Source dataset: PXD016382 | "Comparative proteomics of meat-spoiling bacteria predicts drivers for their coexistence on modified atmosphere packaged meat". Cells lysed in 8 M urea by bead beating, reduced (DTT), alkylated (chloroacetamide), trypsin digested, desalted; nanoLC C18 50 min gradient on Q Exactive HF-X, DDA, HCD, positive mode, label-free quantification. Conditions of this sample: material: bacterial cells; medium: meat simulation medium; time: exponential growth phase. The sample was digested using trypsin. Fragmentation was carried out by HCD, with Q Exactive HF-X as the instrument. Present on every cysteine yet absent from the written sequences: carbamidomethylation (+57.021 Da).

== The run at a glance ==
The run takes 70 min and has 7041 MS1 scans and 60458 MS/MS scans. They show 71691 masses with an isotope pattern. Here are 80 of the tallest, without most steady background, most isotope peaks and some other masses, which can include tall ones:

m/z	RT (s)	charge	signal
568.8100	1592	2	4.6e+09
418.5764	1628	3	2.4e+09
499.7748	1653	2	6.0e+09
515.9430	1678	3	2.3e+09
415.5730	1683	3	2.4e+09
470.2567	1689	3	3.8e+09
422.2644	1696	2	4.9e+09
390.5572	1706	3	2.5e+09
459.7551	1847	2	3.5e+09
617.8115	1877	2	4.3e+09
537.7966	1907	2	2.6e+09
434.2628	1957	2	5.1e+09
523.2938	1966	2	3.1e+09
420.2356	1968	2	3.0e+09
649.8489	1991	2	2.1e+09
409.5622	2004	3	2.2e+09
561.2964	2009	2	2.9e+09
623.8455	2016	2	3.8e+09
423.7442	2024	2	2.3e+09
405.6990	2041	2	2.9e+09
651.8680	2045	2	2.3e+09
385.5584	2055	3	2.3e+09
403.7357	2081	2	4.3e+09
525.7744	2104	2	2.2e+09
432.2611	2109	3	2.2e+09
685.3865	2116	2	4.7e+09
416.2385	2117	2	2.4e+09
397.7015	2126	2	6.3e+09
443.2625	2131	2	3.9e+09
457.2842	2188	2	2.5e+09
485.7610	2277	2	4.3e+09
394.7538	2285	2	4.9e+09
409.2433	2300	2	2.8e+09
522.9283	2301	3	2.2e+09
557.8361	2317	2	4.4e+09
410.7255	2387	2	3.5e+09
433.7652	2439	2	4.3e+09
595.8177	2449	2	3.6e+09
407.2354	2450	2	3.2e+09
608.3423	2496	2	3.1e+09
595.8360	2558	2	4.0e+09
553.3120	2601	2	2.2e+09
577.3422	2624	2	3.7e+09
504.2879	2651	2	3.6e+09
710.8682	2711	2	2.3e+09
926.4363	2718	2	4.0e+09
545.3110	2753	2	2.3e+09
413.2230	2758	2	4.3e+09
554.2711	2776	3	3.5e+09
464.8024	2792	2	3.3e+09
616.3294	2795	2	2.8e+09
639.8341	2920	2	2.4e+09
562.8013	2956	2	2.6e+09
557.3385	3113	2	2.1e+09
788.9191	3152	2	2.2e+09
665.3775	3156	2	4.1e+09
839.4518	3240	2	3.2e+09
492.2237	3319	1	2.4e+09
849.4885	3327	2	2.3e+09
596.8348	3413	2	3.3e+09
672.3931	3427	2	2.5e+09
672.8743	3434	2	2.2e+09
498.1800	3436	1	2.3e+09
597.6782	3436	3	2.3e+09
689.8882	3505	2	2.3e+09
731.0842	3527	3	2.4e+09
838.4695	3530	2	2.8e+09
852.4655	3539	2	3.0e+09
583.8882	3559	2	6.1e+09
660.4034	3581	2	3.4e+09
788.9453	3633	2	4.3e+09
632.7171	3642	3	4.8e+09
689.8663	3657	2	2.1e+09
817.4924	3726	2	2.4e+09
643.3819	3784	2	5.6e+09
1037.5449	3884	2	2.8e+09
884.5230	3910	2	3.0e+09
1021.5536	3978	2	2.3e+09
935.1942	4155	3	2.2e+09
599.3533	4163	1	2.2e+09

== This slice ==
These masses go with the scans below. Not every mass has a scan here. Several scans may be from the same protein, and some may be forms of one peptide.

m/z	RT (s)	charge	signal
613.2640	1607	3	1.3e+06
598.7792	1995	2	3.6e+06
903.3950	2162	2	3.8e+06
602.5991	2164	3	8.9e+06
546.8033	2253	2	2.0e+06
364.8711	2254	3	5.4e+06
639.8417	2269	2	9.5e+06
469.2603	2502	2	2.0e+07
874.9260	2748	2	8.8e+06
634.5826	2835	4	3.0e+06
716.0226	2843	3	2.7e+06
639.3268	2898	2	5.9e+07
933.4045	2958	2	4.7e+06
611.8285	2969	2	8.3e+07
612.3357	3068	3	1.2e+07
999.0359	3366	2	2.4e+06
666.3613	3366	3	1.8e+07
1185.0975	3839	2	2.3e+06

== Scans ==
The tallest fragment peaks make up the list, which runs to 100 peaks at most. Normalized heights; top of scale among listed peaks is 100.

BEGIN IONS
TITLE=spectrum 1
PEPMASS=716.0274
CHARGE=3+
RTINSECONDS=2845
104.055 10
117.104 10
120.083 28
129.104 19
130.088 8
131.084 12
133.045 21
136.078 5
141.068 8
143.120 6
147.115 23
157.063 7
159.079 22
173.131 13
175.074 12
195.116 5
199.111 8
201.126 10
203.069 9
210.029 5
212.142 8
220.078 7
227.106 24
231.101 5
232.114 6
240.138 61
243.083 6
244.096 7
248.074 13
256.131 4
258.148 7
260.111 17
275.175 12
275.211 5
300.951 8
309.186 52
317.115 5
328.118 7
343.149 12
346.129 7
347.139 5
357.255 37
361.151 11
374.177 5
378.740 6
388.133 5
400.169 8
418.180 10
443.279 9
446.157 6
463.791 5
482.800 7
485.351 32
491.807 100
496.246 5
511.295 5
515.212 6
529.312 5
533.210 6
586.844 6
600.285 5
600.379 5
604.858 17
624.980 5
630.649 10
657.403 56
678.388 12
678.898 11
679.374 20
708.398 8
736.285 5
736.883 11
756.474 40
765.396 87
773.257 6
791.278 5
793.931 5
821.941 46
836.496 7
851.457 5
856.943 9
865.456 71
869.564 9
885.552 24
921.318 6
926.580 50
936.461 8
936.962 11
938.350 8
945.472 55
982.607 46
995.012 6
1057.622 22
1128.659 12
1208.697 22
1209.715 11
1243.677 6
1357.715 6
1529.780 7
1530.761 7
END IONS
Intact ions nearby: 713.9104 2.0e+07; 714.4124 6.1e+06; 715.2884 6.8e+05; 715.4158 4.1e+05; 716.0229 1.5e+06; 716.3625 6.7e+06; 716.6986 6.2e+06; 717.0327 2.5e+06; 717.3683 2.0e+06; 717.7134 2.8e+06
Labelled peaks: 147.12 is y1+ +K, 275.21 is y2+ +K, 885.55 is y8+, 443.28 is y8++, 982.61 is y9+ +P, 491.81 is y9++, 1208.70 is y11+ +PE, 604.86 is y11++, 678.39 is y12++ +F, 203.07 is b2+ +DS, 317.12 is b3+ +N, 446.16 is b4+ +E, 791.28 is b7+ +DTE, 938.35 is b8+ +F, 129.10 is y1-H2O+, 130.09 is y1-NH3+, 482.80 is y9-H2O++, 921.32 is b8-NH3+, 175.07 is a2+, 328.12 is EDT-H2O internal, 346.13 is EDT internal, 374.18 is EFP internal, 496.25 is PPSVD internal, 120.08 is Imm-F
Top hit: DSNEDTEFPEPPSVDVIKK
Chance of being right: 90%
Source protein: ABC transporter permease (BTBSAS_50134, A0A1D2LMK8)
Probable second peptide in the scan: GTVCSLGDNDAMGLVGDKPLK (3+, m/z 716.36): 159.08 is b2+, 258.15 is b3+, 357.26 is y3+, 418.18 is b4+, 485.35 is y4+, 600.38 is y5+, 657.40 is y6+, 756.47 is y7+, 926.58 is y9+, 1057.62 is y10+, 1128.66 is y11+, 1529.78 is y15+

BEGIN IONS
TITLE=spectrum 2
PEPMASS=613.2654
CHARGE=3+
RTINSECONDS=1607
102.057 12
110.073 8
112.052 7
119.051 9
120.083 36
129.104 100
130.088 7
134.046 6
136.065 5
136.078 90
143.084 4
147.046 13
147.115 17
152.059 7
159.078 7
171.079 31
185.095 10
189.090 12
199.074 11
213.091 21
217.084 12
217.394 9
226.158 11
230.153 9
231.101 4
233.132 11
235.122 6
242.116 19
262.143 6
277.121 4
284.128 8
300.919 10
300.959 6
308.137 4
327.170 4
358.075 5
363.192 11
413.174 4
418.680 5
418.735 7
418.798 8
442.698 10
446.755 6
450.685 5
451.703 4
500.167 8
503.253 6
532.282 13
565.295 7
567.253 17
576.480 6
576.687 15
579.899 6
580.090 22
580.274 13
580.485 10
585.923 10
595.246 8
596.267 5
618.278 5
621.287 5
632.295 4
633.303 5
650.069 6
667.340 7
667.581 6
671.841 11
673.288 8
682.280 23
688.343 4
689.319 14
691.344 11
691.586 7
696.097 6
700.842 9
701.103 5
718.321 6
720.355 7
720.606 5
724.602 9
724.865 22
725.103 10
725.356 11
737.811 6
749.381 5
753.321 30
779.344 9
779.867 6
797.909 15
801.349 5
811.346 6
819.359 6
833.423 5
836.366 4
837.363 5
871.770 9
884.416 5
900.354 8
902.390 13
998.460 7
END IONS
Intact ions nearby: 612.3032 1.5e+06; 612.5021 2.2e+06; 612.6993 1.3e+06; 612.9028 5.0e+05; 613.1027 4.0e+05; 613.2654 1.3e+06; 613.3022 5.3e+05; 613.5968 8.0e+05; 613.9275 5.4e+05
Labelled peaks: 147.12 is y1+ +K, 363.19 is y3+ +SE, 567.25 is y5+ +GM[+15.9949], 284.13 is y5++, 682.28 is y6+ +D, 753.32 is y7+ +A, 900.35 is y8+ +M[+15.9949], 450.69 is y8++, 673.29 is y12++, 737.81 is y13++ +E, 811.35 is y14++ +F, 217.08 is b2+ +ES, 621.29 is b5+ +FEK, 837.36 is b7+ +DT, 129.10 is y1-H2O+, 130.09 is y1-NH3+, 503.25 is y5-CH4SO+, 618.28 is y6-CH4SO+, 689.32 is y7-CH4SO+, 418.68 is y8-CH4SO++, 779.34 is y14-CH4SO++, 199.07 is b2-H2O+, 718.32 is b6-H2O+, 819.36 is b7-H2O+, 102.06 is a1+, 189.09 is a2+, 120.08 is Imm-F
Top hit: ESFEKDTTM[+15.9949]ADGM[+15.9949]SEK
Chance of being right: 99%
Source protein: ABC transporter permease (BTBSAS_50134, A0A1D2LMK8)

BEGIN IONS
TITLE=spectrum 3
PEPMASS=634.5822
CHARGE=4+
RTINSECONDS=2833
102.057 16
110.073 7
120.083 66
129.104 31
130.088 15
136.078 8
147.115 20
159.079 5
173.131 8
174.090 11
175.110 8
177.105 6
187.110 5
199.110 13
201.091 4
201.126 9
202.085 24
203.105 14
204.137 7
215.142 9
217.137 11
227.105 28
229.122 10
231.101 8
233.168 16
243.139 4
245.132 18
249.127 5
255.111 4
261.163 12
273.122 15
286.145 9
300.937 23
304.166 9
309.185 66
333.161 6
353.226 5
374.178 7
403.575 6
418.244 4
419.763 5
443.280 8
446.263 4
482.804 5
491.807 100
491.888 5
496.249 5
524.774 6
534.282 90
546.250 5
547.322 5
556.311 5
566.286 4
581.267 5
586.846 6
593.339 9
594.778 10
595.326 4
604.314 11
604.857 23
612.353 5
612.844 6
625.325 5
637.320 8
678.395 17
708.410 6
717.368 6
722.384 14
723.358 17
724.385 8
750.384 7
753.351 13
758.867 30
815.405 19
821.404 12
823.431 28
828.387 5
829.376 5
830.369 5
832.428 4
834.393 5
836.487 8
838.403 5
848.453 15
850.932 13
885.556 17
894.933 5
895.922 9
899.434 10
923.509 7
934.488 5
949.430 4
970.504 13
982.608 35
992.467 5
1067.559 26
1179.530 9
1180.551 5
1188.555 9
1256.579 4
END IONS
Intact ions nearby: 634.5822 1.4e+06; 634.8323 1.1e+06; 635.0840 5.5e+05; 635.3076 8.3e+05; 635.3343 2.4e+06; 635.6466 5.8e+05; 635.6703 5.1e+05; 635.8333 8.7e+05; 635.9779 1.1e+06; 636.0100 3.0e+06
Labelled peaks: 147.12 is y1+ +K, 885.56 is y8+, 443.28 is y8++, 982.61 is y9+ +P, 491.81 is y9++, 604.86 is y11++ +PE, 403.58 is y11+++, 678.40 is y12++ +F, 261.16 is b2+ +LF, 834.39 is b7+, 949.43 is b8+ +D, 1179.53 is b10+ +TE, 129.10 is y1-H2O+, 130.09 is y1-NH3+, 482.80 is y9-H2O++, 547.32 is y10-H2O++, 581.27 is b10-H2O++, 233.17 is a2+, 374.18 is EFP internal, 496.25 is PPSVD internal, 102.06 is Imm-E, 120.08 is Imm-F
Top hit: LFKDSNEDTEFPEPPSVDVIKK as its M+1 isotope
Chance of being right: 90%
Source protein: ABC transporter permease (BTBSAS_50134, A0A1D2LMK8)

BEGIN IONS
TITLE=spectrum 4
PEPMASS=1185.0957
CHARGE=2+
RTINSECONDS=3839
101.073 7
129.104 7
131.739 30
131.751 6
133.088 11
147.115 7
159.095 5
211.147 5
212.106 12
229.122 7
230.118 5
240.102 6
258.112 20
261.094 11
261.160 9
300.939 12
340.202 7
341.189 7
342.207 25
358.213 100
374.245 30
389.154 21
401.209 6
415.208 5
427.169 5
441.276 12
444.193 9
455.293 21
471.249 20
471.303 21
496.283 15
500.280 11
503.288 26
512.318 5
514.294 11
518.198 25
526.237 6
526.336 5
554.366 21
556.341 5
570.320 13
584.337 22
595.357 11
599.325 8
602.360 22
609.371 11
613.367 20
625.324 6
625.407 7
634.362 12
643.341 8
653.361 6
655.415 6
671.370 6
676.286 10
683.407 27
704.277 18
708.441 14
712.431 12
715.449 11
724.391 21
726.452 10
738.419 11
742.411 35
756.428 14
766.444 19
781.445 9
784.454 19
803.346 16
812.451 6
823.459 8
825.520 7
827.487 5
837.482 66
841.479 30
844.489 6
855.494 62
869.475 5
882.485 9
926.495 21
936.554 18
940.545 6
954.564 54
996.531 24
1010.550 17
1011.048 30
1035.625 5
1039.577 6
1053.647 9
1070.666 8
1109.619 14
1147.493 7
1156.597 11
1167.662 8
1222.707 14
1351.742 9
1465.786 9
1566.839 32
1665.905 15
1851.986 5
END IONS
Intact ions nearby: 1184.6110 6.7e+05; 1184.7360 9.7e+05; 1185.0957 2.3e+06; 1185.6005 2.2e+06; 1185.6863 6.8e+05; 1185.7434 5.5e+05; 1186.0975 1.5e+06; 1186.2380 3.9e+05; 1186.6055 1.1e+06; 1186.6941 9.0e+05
Labelled peaks: 147.12 is y1+ +K, 261.16 is y2+ +N, 358.21 is y3+ +P, 471.30 is y4+ +L, 634.36 is y5+ +Y, 882.49 is y7+ +TF, 996.53 is y8+ +N, 1109.62 is y9+ +I, 1222.71 is y10+ +L, 1351.74 is y11+ +E, 1465.79 is y12+ +N, 1566.84 is y13+ +T, 1665.91 is y14+ +V, 1851.99 is y15+ +W, 926.50 is y15++, 261.09 is b2+ +ME, 389.15 is b3+ +Q, 518.20 is b4+ +E, 704.28 is b5+ +W, 803.35 is b6+ +V, 1147.49 is b9+ +TNE, 129.10 is y1-H2O+, 340.20 is y3-H2O+, 341.19 is y3-NH3+, 724.39 is y12-H2O++, 676.29 is a5+, 444.19 is QEW internal, 526.24 is NTFY internal, 101.07 is Imm-Q, 159.10 is Imm-W
Top hit: MEQEWVTNELINTFYLPNK
Chance of being right: 99%
Source protein: ABC transporter permease (BTBSAS_50134, A0A1D2LMK8)

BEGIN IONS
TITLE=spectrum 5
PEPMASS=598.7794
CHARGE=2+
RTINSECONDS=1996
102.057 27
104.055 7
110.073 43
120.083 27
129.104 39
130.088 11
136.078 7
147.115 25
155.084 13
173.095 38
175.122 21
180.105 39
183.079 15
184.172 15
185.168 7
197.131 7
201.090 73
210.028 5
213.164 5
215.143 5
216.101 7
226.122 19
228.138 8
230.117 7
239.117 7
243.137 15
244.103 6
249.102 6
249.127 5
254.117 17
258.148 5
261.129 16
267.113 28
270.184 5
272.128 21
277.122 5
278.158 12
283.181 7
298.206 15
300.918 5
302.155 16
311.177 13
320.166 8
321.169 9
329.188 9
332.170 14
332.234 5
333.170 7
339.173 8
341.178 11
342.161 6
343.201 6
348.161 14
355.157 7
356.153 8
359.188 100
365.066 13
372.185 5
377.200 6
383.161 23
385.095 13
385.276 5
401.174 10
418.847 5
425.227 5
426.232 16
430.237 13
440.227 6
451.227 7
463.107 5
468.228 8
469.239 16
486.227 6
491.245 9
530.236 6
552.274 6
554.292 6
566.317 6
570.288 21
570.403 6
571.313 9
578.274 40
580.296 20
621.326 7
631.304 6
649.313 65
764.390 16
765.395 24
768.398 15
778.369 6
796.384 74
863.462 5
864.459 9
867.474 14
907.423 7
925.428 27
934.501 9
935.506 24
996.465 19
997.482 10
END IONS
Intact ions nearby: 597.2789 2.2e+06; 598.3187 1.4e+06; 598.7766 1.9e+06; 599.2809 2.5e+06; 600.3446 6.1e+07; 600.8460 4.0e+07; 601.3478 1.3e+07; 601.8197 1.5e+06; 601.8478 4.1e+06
Labelled peaks: 175.12 is y1+ +R, 377.20 is y2+ +W[+15.9949], 491.25 is y3+ +N, 578.27 is y4+ +S, 649.31 is y5+ +A, 796.38 is y6+ +F, 925.43 is y7+ +E, 996.47 is y8+ +A, 201.09 is b2+ +EA, 272.13 is b3+ +A, 401.17 is b4+ +E, 359.19 is y2-H2O+, 631.30 is y5-H2O+, 778.37 is y6-H2O+, 907.42 is y7-H2O+, 183.08 is b2-H2O+, 254.12 is b3-H2O+, 383.16 is b4-H2O+, 530.24 is b5-H2O+, 102.06 is a1+, 173.10 is a2+, 348.16 is AEF internal, 120.08 is Imm-F
Top hit: EAAEFASNW[+15.9949]R
Chance of being right: 90%
Source protein: Carbamoyl phosphate synthase small chain (pyrAA, A0A1D2JX70)

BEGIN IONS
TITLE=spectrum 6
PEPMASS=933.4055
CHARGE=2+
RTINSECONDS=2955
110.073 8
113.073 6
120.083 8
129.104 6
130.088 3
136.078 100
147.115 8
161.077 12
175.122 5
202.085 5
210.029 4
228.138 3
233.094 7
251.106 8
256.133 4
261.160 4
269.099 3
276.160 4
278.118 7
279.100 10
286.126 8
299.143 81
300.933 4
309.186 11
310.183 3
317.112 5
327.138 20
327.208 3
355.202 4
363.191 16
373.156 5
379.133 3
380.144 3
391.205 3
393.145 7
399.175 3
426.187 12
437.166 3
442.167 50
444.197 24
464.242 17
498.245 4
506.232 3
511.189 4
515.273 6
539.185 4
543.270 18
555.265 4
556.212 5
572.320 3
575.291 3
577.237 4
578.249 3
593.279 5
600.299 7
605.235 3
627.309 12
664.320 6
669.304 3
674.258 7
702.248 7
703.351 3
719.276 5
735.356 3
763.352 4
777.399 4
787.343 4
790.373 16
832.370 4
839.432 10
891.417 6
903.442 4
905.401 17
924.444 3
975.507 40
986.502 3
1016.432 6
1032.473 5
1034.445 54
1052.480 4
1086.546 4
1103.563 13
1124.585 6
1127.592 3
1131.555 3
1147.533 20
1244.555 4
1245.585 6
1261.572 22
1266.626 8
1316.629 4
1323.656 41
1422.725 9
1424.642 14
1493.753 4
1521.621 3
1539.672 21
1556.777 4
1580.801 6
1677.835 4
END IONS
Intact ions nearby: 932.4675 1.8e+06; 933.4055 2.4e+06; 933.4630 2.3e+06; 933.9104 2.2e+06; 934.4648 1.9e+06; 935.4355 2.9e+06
Labelled peaks: 147.12 is y1+ +K, 276.16 is y2+ +E, 363.19 is y3+ +S, 464.24 is y4+ +T, 627.31 is y5+ +Y, 790.37 is y6+ +Y, 905.40 is y7+ +D, 1034.45 is y8+ +E, 1147.53 is y9+ +I, 1261.57 is y10+ +N, 1424.64 is y11+ +Y, 1539.67 is y12+ +D, 327.14 is b2+ +YY, 442.17 is b3+ +D, 605.24 is b4+ +Y, 719.28 is b5+ +N, 832.37 is b6+ +I, 129.10 is y1-H2O+, 130.09 is y1-NH3+, 444.20 is y7-H2O++, 1016.43 is y8-H2O+, 1244.56 is y10-NH3+, 702.25 is b5-NH3+, 299.14 is a2+, 577.24 is a4+, 228.14 is NI internal, 251.11 is YD-CO internal, 278.12 is YN internal, 279.10 is YD internal, 391.21 is YNI internal, 393.15 is DYN internal, 506.23 is DYNI internal, 556.21 is YDYN internal, 136.08 is Imm-Y
Top hit: YYDYNIEDYYTSEK
Chance of being right: 99%
Source protein: ABC transporter permease (BTBSAS_50134, A0A1D2LMK8)

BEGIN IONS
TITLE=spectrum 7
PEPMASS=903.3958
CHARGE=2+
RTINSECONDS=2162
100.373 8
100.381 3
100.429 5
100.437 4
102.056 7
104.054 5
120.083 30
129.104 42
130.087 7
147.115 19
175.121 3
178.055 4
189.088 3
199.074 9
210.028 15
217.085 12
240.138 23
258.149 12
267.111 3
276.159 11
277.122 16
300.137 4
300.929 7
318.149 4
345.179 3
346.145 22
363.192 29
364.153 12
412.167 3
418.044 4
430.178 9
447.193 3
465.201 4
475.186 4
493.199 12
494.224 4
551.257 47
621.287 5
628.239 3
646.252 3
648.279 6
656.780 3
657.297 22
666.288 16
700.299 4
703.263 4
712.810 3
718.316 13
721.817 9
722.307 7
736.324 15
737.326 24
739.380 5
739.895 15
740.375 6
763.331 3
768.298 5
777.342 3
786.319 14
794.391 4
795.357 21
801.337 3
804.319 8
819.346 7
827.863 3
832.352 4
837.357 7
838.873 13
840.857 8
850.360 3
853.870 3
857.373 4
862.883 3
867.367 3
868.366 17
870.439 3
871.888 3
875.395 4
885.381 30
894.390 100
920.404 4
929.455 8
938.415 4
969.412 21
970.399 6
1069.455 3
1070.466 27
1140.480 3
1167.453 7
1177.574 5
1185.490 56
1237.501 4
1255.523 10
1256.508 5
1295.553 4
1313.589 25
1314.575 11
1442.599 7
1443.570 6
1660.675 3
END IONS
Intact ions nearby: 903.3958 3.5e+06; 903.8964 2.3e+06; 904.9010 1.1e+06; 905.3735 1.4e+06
Relative to scan 2, the neutral mass is about 32.00 Da lighter. The peaks in common include scan 2's b2+, b5+, b7+, y1+ and y3+. Shifted by that mass, divided by the ion's charge: that scan's y8+ to 868.37, y12++ to 657.30, y13++ to 721.82, y14++ to 795.36.
Labelled peaks: 147.12 is y1+ +K, 276.16 is y2+ +E, 363.19 is y3+ +S, 494.22 is y4+ +M, 551.26 is y5+ +G, 666.29 is y6+ +D, 737.33 is y7+ +A, 868.37 is y8+ +M, 969.41 is y9+ +T, 1070.47 is y10+ +T, 1185.49 is y11+ +D, 1313.59 is y12+ +K, 657.30 is y12++, 721.82 is y13++ +E, 795.36 is y14++ +F, 838.87 is y15++ +S, 217.09 is b2+ +ES, 364.15 is b3+ +F, 493.20 is b4+ +E, 621.29 is b5+ +K, 736.32 is b6+ +D, 837.36 is b7+ +T, 938.42 is b8+ +T, 1069.46 is b9+ +M, 1140.48 is b10+ +A, 1255.52 is b11+ +D, 656.78 is b12++ +G, 1443.57 is b13+ +M, 722.31 is b13++, 129.10 is y1-H2O+, 130.09 is y1-NH3+, 258.15 is y2-H2O+, 345.18 is y3-H2O+, 850.36 is y8-H2O+, 1295.55 is y12-H2O+, 648.28 is y12-H2O++, 712.81 is y13-H2O++, 199.07 is b2-H2O+, 346.15 is b3-H2O+, 475.19 is b4-H2O+, 718.32 is b6-H2O+, 819.35 is b7-H2O+, 920.40 is b8-H2O+, 1237.50 is b11-H2O+, 102.06 is a1+, 189.09 is a2+, 465.20 is a4+, 894.39 is parent-H2O++, 277.12 is FE internal, 104.05 is Imm-M, 120.08 is Imm-F
Top hit: ESFEKDTTMADGMSEK
Chance of being right: 99%
Source protein: ABC transporter permease (BTBSAS_50134, A0A1D2LMK8)

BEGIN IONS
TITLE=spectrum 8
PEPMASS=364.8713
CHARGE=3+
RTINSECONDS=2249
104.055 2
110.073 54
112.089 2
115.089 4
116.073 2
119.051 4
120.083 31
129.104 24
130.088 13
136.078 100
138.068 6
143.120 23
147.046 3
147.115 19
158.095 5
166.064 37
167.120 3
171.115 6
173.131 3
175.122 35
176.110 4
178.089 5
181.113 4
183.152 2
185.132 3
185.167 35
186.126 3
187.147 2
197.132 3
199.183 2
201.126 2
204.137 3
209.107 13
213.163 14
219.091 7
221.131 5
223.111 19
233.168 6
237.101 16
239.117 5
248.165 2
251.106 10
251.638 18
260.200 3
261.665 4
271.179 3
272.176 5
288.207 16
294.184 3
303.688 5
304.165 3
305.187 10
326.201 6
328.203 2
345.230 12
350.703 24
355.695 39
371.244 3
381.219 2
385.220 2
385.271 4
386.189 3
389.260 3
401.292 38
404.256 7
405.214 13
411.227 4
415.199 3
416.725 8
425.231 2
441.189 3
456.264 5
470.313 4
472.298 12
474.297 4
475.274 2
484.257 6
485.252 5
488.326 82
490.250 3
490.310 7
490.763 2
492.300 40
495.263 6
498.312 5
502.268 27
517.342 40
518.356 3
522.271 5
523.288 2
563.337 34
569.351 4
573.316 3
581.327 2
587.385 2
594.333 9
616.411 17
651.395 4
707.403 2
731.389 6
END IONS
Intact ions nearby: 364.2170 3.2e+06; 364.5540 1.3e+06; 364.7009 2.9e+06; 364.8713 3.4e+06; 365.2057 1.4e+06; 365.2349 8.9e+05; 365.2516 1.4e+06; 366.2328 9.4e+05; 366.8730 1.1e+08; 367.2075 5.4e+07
Labelled peaks: 147.12 is y1+ +K, 294.18 is y2+ +F, 381.22 is y3+ +S, 495.26 is y4+ +N, 594.33 is y5+ +V, 731.39 is y6+ +H, 416.73 is y7++ +T, 129.10 is y1-H2O+, 130.09 is y1-NH3+, 233.17 is a2+, 110.07 is Imm-H, 120.08 is Imm-F
Top hit: LFTHVNSFK
Chance of being right: 90%
Source protein: ABC transporter permease (BTBSAS_50134, A0A1D2LMK8)
Probable second peptide in the scan: KFITVPTER (3+, m/z 364.22): 175.12 is y1+, 304.17 is y2+, 389.26 is b3+, 405.21 is y3+, 490.31 is b4+, 502.27 is y4+

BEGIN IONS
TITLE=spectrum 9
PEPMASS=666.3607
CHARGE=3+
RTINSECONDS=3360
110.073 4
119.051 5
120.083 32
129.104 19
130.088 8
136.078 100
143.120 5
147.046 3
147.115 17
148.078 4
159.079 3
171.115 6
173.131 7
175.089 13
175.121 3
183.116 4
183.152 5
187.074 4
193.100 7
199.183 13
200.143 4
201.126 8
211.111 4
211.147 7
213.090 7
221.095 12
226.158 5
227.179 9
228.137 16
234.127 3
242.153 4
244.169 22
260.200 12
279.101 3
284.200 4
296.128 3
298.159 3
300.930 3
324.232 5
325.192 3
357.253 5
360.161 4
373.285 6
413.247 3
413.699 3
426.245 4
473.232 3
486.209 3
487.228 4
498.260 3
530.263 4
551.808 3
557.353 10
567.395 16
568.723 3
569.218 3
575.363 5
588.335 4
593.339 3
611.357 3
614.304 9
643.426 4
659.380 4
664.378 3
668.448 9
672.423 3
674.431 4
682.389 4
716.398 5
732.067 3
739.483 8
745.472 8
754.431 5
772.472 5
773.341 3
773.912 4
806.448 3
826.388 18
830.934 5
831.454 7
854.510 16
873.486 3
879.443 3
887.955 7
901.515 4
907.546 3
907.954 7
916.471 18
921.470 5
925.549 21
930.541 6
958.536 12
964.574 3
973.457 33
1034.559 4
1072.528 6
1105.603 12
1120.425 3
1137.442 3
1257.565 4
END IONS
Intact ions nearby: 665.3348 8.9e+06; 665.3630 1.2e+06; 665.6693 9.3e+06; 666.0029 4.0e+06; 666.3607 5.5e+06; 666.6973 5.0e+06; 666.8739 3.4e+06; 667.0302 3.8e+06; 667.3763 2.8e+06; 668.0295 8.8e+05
Labelled peaks: 147.12 is y1+ +K, 244.17 is y2+ +P, 357.25 is y3+ +L, 567.40 is y5+ +PL, 284.20 is y5++, 668.45 is y6+ +T, 739.48 is y7+ +A, 854.51 is y8+ +D, 925.55 is y9+ +A, 226.16 is b2+ +KP, 614.30 is b5+ +EQM, 826.39 is b7+ +PD, 413.70 is b7++, 973.46 is b8+ +F, 487.23 is b8++, 1072.53 is b9+ +V, 129.10 is y1-H2O+, 130.09 is y1-NH3+, 907.55 is y9-H2O+, 324.23 is PLL internal, 360.16 is PDF internal, 486.21 is PEQM internal, 120.08 is Imm-F
Top hit: KPEQMPDFVADATPLLPK
Chance of being right: 99%
Source protein: ABC transporter permease (BTBSAS_50134, A0A1D2LMK8)
Probable second peptide in the scan: LNFGEEAQAILK (2+, m/z 666.87): 228.14 is b2+, 260.20 is y2+, 373.29 is y3+, 643.43 is y6+, 772.47 is y7+, 901.52 is y8+, 958.54 is y9+, 1105.60 is y10+

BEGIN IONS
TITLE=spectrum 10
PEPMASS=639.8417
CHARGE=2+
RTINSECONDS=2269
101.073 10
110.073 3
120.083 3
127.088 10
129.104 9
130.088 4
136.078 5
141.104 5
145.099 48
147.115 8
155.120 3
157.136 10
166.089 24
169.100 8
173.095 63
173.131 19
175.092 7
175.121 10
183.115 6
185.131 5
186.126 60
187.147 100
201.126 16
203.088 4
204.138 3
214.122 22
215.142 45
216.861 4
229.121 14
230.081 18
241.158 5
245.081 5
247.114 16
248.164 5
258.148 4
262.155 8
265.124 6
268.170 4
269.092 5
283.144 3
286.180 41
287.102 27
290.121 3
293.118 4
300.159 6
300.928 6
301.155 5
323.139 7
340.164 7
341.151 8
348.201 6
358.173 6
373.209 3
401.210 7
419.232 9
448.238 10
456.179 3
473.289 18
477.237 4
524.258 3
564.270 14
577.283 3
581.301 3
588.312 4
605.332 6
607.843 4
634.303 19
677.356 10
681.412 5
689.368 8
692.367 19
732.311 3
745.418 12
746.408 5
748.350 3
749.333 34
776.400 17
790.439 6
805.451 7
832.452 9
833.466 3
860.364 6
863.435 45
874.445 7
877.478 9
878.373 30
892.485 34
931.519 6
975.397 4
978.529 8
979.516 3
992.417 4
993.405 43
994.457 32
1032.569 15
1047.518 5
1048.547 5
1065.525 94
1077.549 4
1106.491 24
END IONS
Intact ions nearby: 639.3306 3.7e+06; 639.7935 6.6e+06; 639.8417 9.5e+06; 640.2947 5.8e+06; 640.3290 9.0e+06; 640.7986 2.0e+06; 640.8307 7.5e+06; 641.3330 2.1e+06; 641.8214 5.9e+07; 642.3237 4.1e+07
Labelled peaks: 147.12 is y1+ +K, 248.16 is y2+ +T, 477.24 is y4+ +ND, 564.27 is y5+ +S, 677.36 is y6+ +I, 790.44 is y7+ +L, 877.48 is y8+ +S, 978.53 is y9+ +T, 214.12 is b2+ +NV, 301.16 is b3+ +S, 129.10 is y1-H2O+, 130.09 is y1-NH3+, 283.14 is b3-H2O+, 186.13 is a2+
Top hit: NVSTSLISNDTK
Chance of being right: 99%
Source protein: ABC transporter permease (BTBSAS_50134, A0A1D2LMK8)
Probable second peptide in the scan: TALDENGEWSR (2+, m/z 639.30): 173.10 is b2+, 175.12 is y1+, 262.16 is y2+, 286.18 is b3+, 401.21 is b4+, 448.24 is y3+, 577.28 is y4+, 634.30 is y5+, 748.35 is y6+, 992.42 is y8+

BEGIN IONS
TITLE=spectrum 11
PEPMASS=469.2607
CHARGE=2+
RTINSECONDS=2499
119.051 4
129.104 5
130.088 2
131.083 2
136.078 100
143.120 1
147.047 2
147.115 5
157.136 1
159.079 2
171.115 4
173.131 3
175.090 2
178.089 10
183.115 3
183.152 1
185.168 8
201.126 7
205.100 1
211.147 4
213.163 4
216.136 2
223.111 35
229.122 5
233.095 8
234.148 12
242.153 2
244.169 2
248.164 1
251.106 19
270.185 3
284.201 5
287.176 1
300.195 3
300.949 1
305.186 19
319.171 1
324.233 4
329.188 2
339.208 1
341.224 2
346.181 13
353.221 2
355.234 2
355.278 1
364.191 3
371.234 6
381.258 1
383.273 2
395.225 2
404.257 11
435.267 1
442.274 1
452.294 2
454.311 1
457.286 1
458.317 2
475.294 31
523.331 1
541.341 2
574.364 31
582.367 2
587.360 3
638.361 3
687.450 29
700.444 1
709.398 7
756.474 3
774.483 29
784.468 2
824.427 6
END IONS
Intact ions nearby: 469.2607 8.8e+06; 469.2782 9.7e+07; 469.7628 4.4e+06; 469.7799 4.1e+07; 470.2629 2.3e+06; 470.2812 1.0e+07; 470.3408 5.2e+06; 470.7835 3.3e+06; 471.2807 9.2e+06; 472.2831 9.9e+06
Labelled peaks: 147.12 is y1+ +K, 248.16 is y2+ +T, 638.36 is y6+, 709.40 is y7+ +A, 824.43 is y8+ +D, 229.12 is b2+ +LD, 129.10 is y1-H2O+, 130.09 is y1-NH3+, 201.13 is a2+
Top hit: LDAGSVFTK
Chance of being right: 90%
Source protein: ABC transporter permease (BTBSAS_50134, A0A1D2LMK8)
Probable second peptide in the scan: YSLVAVASK (2+, m/z 469.28): 234.15 is y2+, 251.11 is b2+, 305.19 is y3+, 364.19 is b3+, 404.26 is y4+, 475.29 is y5+, 574.36 is y6+, 687.45 is y7+, 774.48 is y8+

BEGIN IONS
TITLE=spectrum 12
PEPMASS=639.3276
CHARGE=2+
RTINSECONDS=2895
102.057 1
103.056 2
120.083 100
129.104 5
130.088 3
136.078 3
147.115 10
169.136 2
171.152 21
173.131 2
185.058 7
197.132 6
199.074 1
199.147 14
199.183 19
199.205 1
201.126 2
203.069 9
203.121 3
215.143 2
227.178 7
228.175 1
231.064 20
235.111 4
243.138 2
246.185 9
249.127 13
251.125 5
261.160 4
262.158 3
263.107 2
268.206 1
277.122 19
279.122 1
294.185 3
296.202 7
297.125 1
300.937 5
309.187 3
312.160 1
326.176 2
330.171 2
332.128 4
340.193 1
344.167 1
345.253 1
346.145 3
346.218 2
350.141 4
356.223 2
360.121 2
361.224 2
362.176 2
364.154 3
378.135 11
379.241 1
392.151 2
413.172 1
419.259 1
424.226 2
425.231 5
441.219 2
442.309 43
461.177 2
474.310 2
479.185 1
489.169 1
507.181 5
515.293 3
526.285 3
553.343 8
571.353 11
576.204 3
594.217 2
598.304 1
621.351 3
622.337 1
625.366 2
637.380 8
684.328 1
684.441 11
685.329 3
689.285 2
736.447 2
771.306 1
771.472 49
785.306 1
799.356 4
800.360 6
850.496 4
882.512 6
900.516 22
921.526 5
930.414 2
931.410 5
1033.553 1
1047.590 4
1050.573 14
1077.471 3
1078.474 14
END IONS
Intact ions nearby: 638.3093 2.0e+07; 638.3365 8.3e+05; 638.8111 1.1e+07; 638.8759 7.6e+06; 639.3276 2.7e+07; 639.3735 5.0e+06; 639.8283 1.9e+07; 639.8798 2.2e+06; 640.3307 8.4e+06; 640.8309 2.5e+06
Labelled peaks: 147.12 is y1+ +K, 246.19 is y2+ +V, 345.25 is y3+ +V, 442.31 is y4+ +P, 571.35 is y5+ +E, 684.44 is y6+ +I, 771.47 is y7+ +S, 900.52 is y8+ +E, 1047.59 is y9+ +F, 231.06 is b2+ +DD, 378.14 is b3+ +F, 507.18 is b4+ +E, 594.22 is b5+ +S, 129.10 is y1-H2O+, 130.09 is y1-NH3+, 228.18 is y2-H2O+, 553.34 is y5-H2O+, 882.51 is y8-H2O+, 515.29 is y9-H2O++, 360.12 is b3-H2O+, 489.17 is b4-H2O+, 576.20 is b5-H2O+, 689.29 is b6-H2O+, 203.07 is a2+, 350.14 is a3+, 479.19 is a4+, 169.14 is PV-CO internal, 171.15 is VV-CO internal, 173.13 is SI-CO internal, 197.13 is PV internal, 199.15 is VV internal, 201.13 is SI internal, 215.14 is IE-CO internal, 235.11 is DF-CO internal, 243.14 is IE internal, 249.13 is FE-CO internal, 263.11 is DF internal, 277.12 is FE internal, 296.20 is PVV internal, 312.16 is ESI-H2O internal, 326.18 is EPV internal, 330.17 is ESI internal, 340.19 is IEP internal, 346.15 is FES-H2O internal, 364.15 is FES internal, 392.15 is DFE internal, 102.06 is Imm-E, 120.08 is Imm-F
Top hit: DDFESIEPVVK
Chance of being right: 99%
Source protein: Carbamoyl phosphate synthase small chain (pyrAA, A0A1D2JX70)
Probable second peptide in the scan: LIEANVYIVSR (2+, m/z 638.88): 227.18 is b2+, 356.22 is b3+, 361.22 is y3+, 474.31 is y4+, 637.38 is y5+, 736.45 is y6+, 850.50 is y7+, 921.53 is y8+, 1050.57 is y9+

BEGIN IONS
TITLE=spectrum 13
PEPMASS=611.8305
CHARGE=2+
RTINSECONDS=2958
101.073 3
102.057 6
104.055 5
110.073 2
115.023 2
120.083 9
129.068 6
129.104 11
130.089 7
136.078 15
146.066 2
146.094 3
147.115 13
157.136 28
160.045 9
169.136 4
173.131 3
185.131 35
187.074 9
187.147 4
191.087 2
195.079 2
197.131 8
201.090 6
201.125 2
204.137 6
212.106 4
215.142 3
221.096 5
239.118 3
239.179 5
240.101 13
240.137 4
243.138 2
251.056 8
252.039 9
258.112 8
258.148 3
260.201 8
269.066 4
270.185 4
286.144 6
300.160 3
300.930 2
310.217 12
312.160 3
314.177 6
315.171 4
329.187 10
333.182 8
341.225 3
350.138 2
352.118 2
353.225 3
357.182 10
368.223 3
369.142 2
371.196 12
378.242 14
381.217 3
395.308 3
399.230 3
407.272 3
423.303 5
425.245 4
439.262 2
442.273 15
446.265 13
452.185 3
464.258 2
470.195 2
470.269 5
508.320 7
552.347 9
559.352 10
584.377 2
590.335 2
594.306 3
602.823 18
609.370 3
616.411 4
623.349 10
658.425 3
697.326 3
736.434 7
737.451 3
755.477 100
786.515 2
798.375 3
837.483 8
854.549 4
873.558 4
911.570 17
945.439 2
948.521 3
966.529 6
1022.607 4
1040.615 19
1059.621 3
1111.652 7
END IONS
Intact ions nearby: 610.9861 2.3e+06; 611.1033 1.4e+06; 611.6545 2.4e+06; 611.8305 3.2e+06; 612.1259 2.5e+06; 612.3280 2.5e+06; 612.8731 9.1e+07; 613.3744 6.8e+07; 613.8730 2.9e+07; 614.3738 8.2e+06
Labelled peaks: 147.12 is y1+ +K, 260.20 is y2+ +L, 407.27 is y3+ +F, 508.32 is y4+ +T, 623.35 is y5+ +D, 736.43 is y6+ +L, 837.48 is y7+ +T, 966.53 is y8+ +E, 129.10 is y1-H2O+, 130.09 is y1-NH3+, 948.52 is y8-H2O+, 239.12 is b2-H2O+, 240.10 is b2-NH3+, 369.14 is b3-NH3+, 470.20 is b4-NH3+, 697.33 is b6-H2O+, 798.38 is b7-H2O+, 945.44 is b8-H2O+, 101.07 is a1+, 602.82 is parent-H2O++, 102.06 is Imm-E, 120.08 is Imm-F
Top hit: QQETLDTFLK
Chance of being right: 99%
Source protein: Carbamoyl phosphate synthase small chain (pyrAA, A0A1D2JX70)

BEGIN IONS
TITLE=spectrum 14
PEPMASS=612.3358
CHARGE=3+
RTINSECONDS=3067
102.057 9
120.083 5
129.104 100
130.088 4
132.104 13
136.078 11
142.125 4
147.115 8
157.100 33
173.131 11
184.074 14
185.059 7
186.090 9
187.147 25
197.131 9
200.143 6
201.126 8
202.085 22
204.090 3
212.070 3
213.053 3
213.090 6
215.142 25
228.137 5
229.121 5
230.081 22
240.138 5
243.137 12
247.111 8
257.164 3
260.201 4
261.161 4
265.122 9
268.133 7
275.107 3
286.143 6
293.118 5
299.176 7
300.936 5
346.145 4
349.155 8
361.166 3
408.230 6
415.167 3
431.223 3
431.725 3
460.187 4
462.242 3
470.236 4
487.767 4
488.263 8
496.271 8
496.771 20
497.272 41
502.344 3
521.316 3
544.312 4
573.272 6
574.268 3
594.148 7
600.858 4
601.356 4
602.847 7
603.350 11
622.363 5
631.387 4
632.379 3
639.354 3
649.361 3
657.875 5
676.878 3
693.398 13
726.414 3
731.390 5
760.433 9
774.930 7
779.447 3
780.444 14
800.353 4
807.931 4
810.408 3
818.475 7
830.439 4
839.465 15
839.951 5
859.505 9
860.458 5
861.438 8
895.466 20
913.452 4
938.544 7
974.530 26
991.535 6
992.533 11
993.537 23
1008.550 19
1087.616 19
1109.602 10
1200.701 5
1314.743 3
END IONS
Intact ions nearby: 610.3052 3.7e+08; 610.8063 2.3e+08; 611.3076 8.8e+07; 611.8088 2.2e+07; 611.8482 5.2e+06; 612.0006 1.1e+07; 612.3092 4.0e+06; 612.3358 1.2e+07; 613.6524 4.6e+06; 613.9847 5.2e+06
Labelled peaks: 147.12 is y1+ +K, 260.20 is y2+ +I, 502.34 is y4+ +NK, 631.39 is y5+ +E, 760.43 is y6+ +E, 859.51 is y7+ +V, 974.53 is y8+ +D, 487.77 is y8++, 1087.62 is y9+ +L, 544.31 is y9++, 1200.70 is y10+ +L, 600.86 is y10++, 1314.74 is y11+ +N, 657.88 is y11++, 693.40 is y12++ +A, 774.93 is y13++ +Y, 157.10 is b2+ +GV, 286.14 is b3+ +E, 860.46 is b8+, 130.09 is y1-NH3+, 649.36 is y11-NH3++, 830.44 is y14-H2O++, 268.13 is b3-H2O+, 129.10 is a2+, 299.18 is ANL internal, 349.16 is YAN internal, 462.24 is YANL internal, 102.06 is Imm-E, 136.08 is Imm-Y, 601.36 is y10++ isotope
Top hit: GVEYANLLDVEENKIK as its M+1 isotope
Chance of being right: 99%
Source protein: ABC transporter permease (BTBSAS_50134, A0A1D2LMK8)

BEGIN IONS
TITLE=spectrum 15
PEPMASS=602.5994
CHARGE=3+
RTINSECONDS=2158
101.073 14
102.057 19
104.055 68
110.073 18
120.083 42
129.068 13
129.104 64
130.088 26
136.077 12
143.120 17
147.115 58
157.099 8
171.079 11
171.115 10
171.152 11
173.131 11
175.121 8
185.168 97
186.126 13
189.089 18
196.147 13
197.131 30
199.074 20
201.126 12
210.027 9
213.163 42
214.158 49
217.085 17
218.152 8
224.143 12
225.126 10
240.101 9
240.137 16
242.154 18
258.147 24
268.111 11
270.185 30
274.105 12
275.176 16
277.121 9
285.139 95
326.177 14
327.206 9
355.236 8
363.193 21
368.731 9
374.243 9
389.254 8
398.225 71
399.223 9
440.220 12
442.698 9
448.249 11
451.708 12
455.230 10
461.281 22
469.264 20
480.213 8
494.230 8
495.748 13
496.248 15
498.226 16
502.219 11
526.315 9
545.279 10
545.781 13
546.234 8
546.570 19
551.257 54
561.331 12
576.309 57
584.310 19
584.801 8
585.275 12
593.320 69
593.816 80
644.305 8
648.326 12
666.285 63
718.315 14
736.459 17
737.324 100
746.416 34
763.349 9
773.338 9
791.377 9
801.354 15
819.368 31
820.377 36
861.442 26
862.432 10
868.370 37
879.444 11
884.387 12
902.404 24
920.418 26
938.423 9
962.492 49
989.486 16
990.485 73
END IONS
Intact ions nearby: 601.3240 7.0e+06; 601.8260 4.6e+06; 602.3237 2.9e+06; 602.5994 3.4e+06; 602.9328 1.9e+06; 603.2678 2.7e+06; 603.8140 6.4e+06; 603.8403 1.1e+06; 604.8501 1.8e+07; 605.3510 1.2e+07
Same neutral mass as scan 7, in a different charge state and at about the same time. The peaks in common include that scan's b8+, y1+, y3+, y4+, y5+, y6+, y7+ and y8+.
Labelled peaks: 147.12 is y1+ +K, 363.19 is y3+ +SE, 494.23 is y4+ +M, 551.26 is y5+ +G, 666.29 is y6+ +D, 737.32 is y7+ +A, 868.37 is y8+ +M, 217.09 is b2+ +ES, 938.42 is b8+, 129.10 is y1-H2O+, 130.09 is y1-NH3+, 258.15 is y2-H2O+, 199.07 is b2-H2O+, 718.32 is b6-H2O+, 819.37 is b7-H2O+, 920.42 is b8-H2O+, 102.06 is a1+, 189.09 is a2+, 104.06 is Imm-M, 120.08 is Imm-F
Top hit: ESFEKDTTMADGMSEK
Chance of being right: 99%
Source protein: ABC transporter permease (BTBSAS_50134, A0A1D2LMK8)

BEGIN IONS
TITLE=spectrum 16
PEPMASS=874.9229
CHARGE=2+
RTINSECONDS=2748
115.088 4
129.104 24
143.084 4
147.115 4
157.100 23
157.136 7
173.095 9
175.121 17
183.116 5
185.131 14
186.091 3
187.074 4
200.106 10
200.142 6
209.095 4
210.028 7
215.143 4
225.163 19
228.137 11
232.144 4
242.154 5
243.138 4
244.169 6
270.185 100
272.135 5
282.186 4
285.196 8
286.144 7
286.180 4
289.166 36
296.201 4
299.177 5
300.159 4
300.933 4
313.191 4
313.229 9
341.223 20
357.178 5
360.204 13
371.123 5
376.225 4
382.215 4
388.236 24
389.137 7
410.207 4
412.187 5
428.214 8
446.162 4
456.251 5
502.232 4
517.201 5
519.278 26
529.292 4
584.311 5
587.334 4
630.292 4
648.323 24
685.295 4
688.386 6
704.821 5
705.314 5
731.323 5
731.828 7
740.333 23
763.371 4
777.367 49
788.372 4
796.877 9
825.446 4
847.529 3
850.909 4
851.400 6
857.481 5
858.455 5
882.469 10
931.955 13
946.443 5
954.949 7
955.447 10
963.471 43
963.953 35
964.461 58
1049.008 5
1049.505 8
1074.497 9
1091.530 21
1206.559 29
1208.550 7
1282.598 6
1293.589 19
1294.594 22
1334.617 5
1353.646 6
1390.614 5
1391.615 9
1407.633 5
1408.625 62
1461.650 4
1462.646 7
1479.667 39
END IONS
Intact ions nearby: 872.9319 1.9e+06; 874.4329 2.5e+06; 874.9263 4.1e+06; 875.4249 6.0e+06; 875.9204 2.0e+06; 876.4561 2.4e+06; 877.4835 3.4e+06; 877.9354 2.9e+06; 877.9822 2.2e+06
Labelled peaks: 175.12 is y1+ +R, 289.17 is y2+ +N, 388.24 is y3+ +V, 519.28 is y4+ +M, 648.32 is y5+ +E, 777.37 is y6+ +E, 963.47 is y8+ +SV, 1091.53 is y9+ +Q, 1206.56 is y10+ +D, 1293.59 is y11+ +S, 1408.63 is y12+ +N[+0.9840], 704.82 is y12++, 1479.67 is y13+ +A, 740.33 is y13++, 796.88 is y14++ +I, 157.10 is b2+ +GV, 270.19 is b3+ +I, 341.22 is b4+ +A, 456.25 is b5+ +N[+0.9840], 946.44 is y8-NH3+, 1074.50 is y9-NH3+, 1390.61 is y12-H2O+, 1461.65 is y13-H2O+, 731.32 is y13-H2O++, 955.45 is b10-NH3+, 129.10 is a2+, 313.23 is a4+, 157.14 is IA-CO internal, 185.13 is IA internal, 187.07 is AN[+0.9840] internal, 300.16 is IAN[+0.9840] internal, 389.14 is AN[+0.9840]SD internal, 731.83 is y13-H2O++ isotope, 1294.59 is y11+ isotope, 1391.62 is y12-H2O+ isotope, 1462.65 is y13-H2O+ isotope
Top hit: GVIAN[+0.9840]SDQSVEEMVNR
Chance of being right: 99%
Source protein: Carbamoyl phosphate synthase small chain (pyrAA, A0A1D2JX70)

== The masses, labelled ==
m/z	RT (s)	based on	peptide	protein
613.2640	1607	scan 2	ESFEKDTTM[+15.9949]ADGM[+15.9949]SEK	ABC transporter permease (A0A1D2LMK8)
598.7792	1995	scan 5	EAAEFASNW[+15.9949]R	pyrAA
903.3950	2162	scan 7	ESFEKDTTMADGMSEK	ABC transporter permease (A0A1D2LMK8)
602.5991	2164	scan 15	ESFEKDTTMADGMSEK	ABC transporter permease (A0A1D2LMK8)
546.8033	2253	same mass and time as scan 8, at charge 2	LFTHVNSFK	ABC transporter permease (A0A1D2LMK8)
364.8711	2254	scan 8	LFTHVNSFK	ABC transporter permease (A0A1D2LMK8)
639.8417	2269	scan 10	NVSTSLISNDTK	ABC transporter permease (A0A1D2LMK8)
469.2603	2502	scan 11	LDAGSVFTK	ABC transporter permease (A0A1D2LMK8)
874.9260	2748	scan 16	GVIAN[+0.9840]SDQSVEEMVNR	pyrAA
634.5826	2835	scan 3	LFKDSNEDTEFPEPPSVDVIKK as its M+1 isotope	ABC transporter permease (A0A1D2LMK8)
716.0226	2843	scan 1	DSNEDTEFPEPPSVDVIKK	ABC transporter permease (A0A1D2LMK8)
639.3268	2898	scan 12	DDFESIEPVVK	pyrAA
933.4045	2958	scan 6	YYDYNIEDYYTSEK	ABC transporter permease (A0A1D2LMK8)
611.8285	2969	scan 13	QQETLDTFLK	pyrAA
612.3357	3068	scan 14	GVEYANLLDVEENKIK as its M+1 isotope	ABC transporter permease (A0A1D2LMK8)
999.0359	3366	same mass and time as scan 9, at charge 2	KPEQMPDFVADATPLLPK	ABC transporter permease (A0A1D2LMK8)
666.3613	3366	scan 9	KPEQMPDFVADATPLLPK	ABC transporter permease (A0A1D2LMK8)
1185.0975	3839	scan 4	MEQEWVTNELINTFYLPNK	ABC transporter permease (A0A1D2LMK8)

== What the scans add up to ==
- Scans 1, 2, 3, 4, 6, 7, 8, 9, 10, 11, 14 and 15: 10 peptides of ABC transporter permease (BTBSAS_50134, A0A1D2LMK8). These scans cover residues 69-90, 99-112, 136-160, 207-215, 237-255, 267-282, 304-321 and 418-429 of its 499 residues.
- Scans 5, 12, 13 and 16: 4 peptides of Carbamoyl phosphate synthase small chain (pyrAA, A0A1D2JX70). These scans cover residues 67-77, 83-102 and 129-144 of its 363 residues.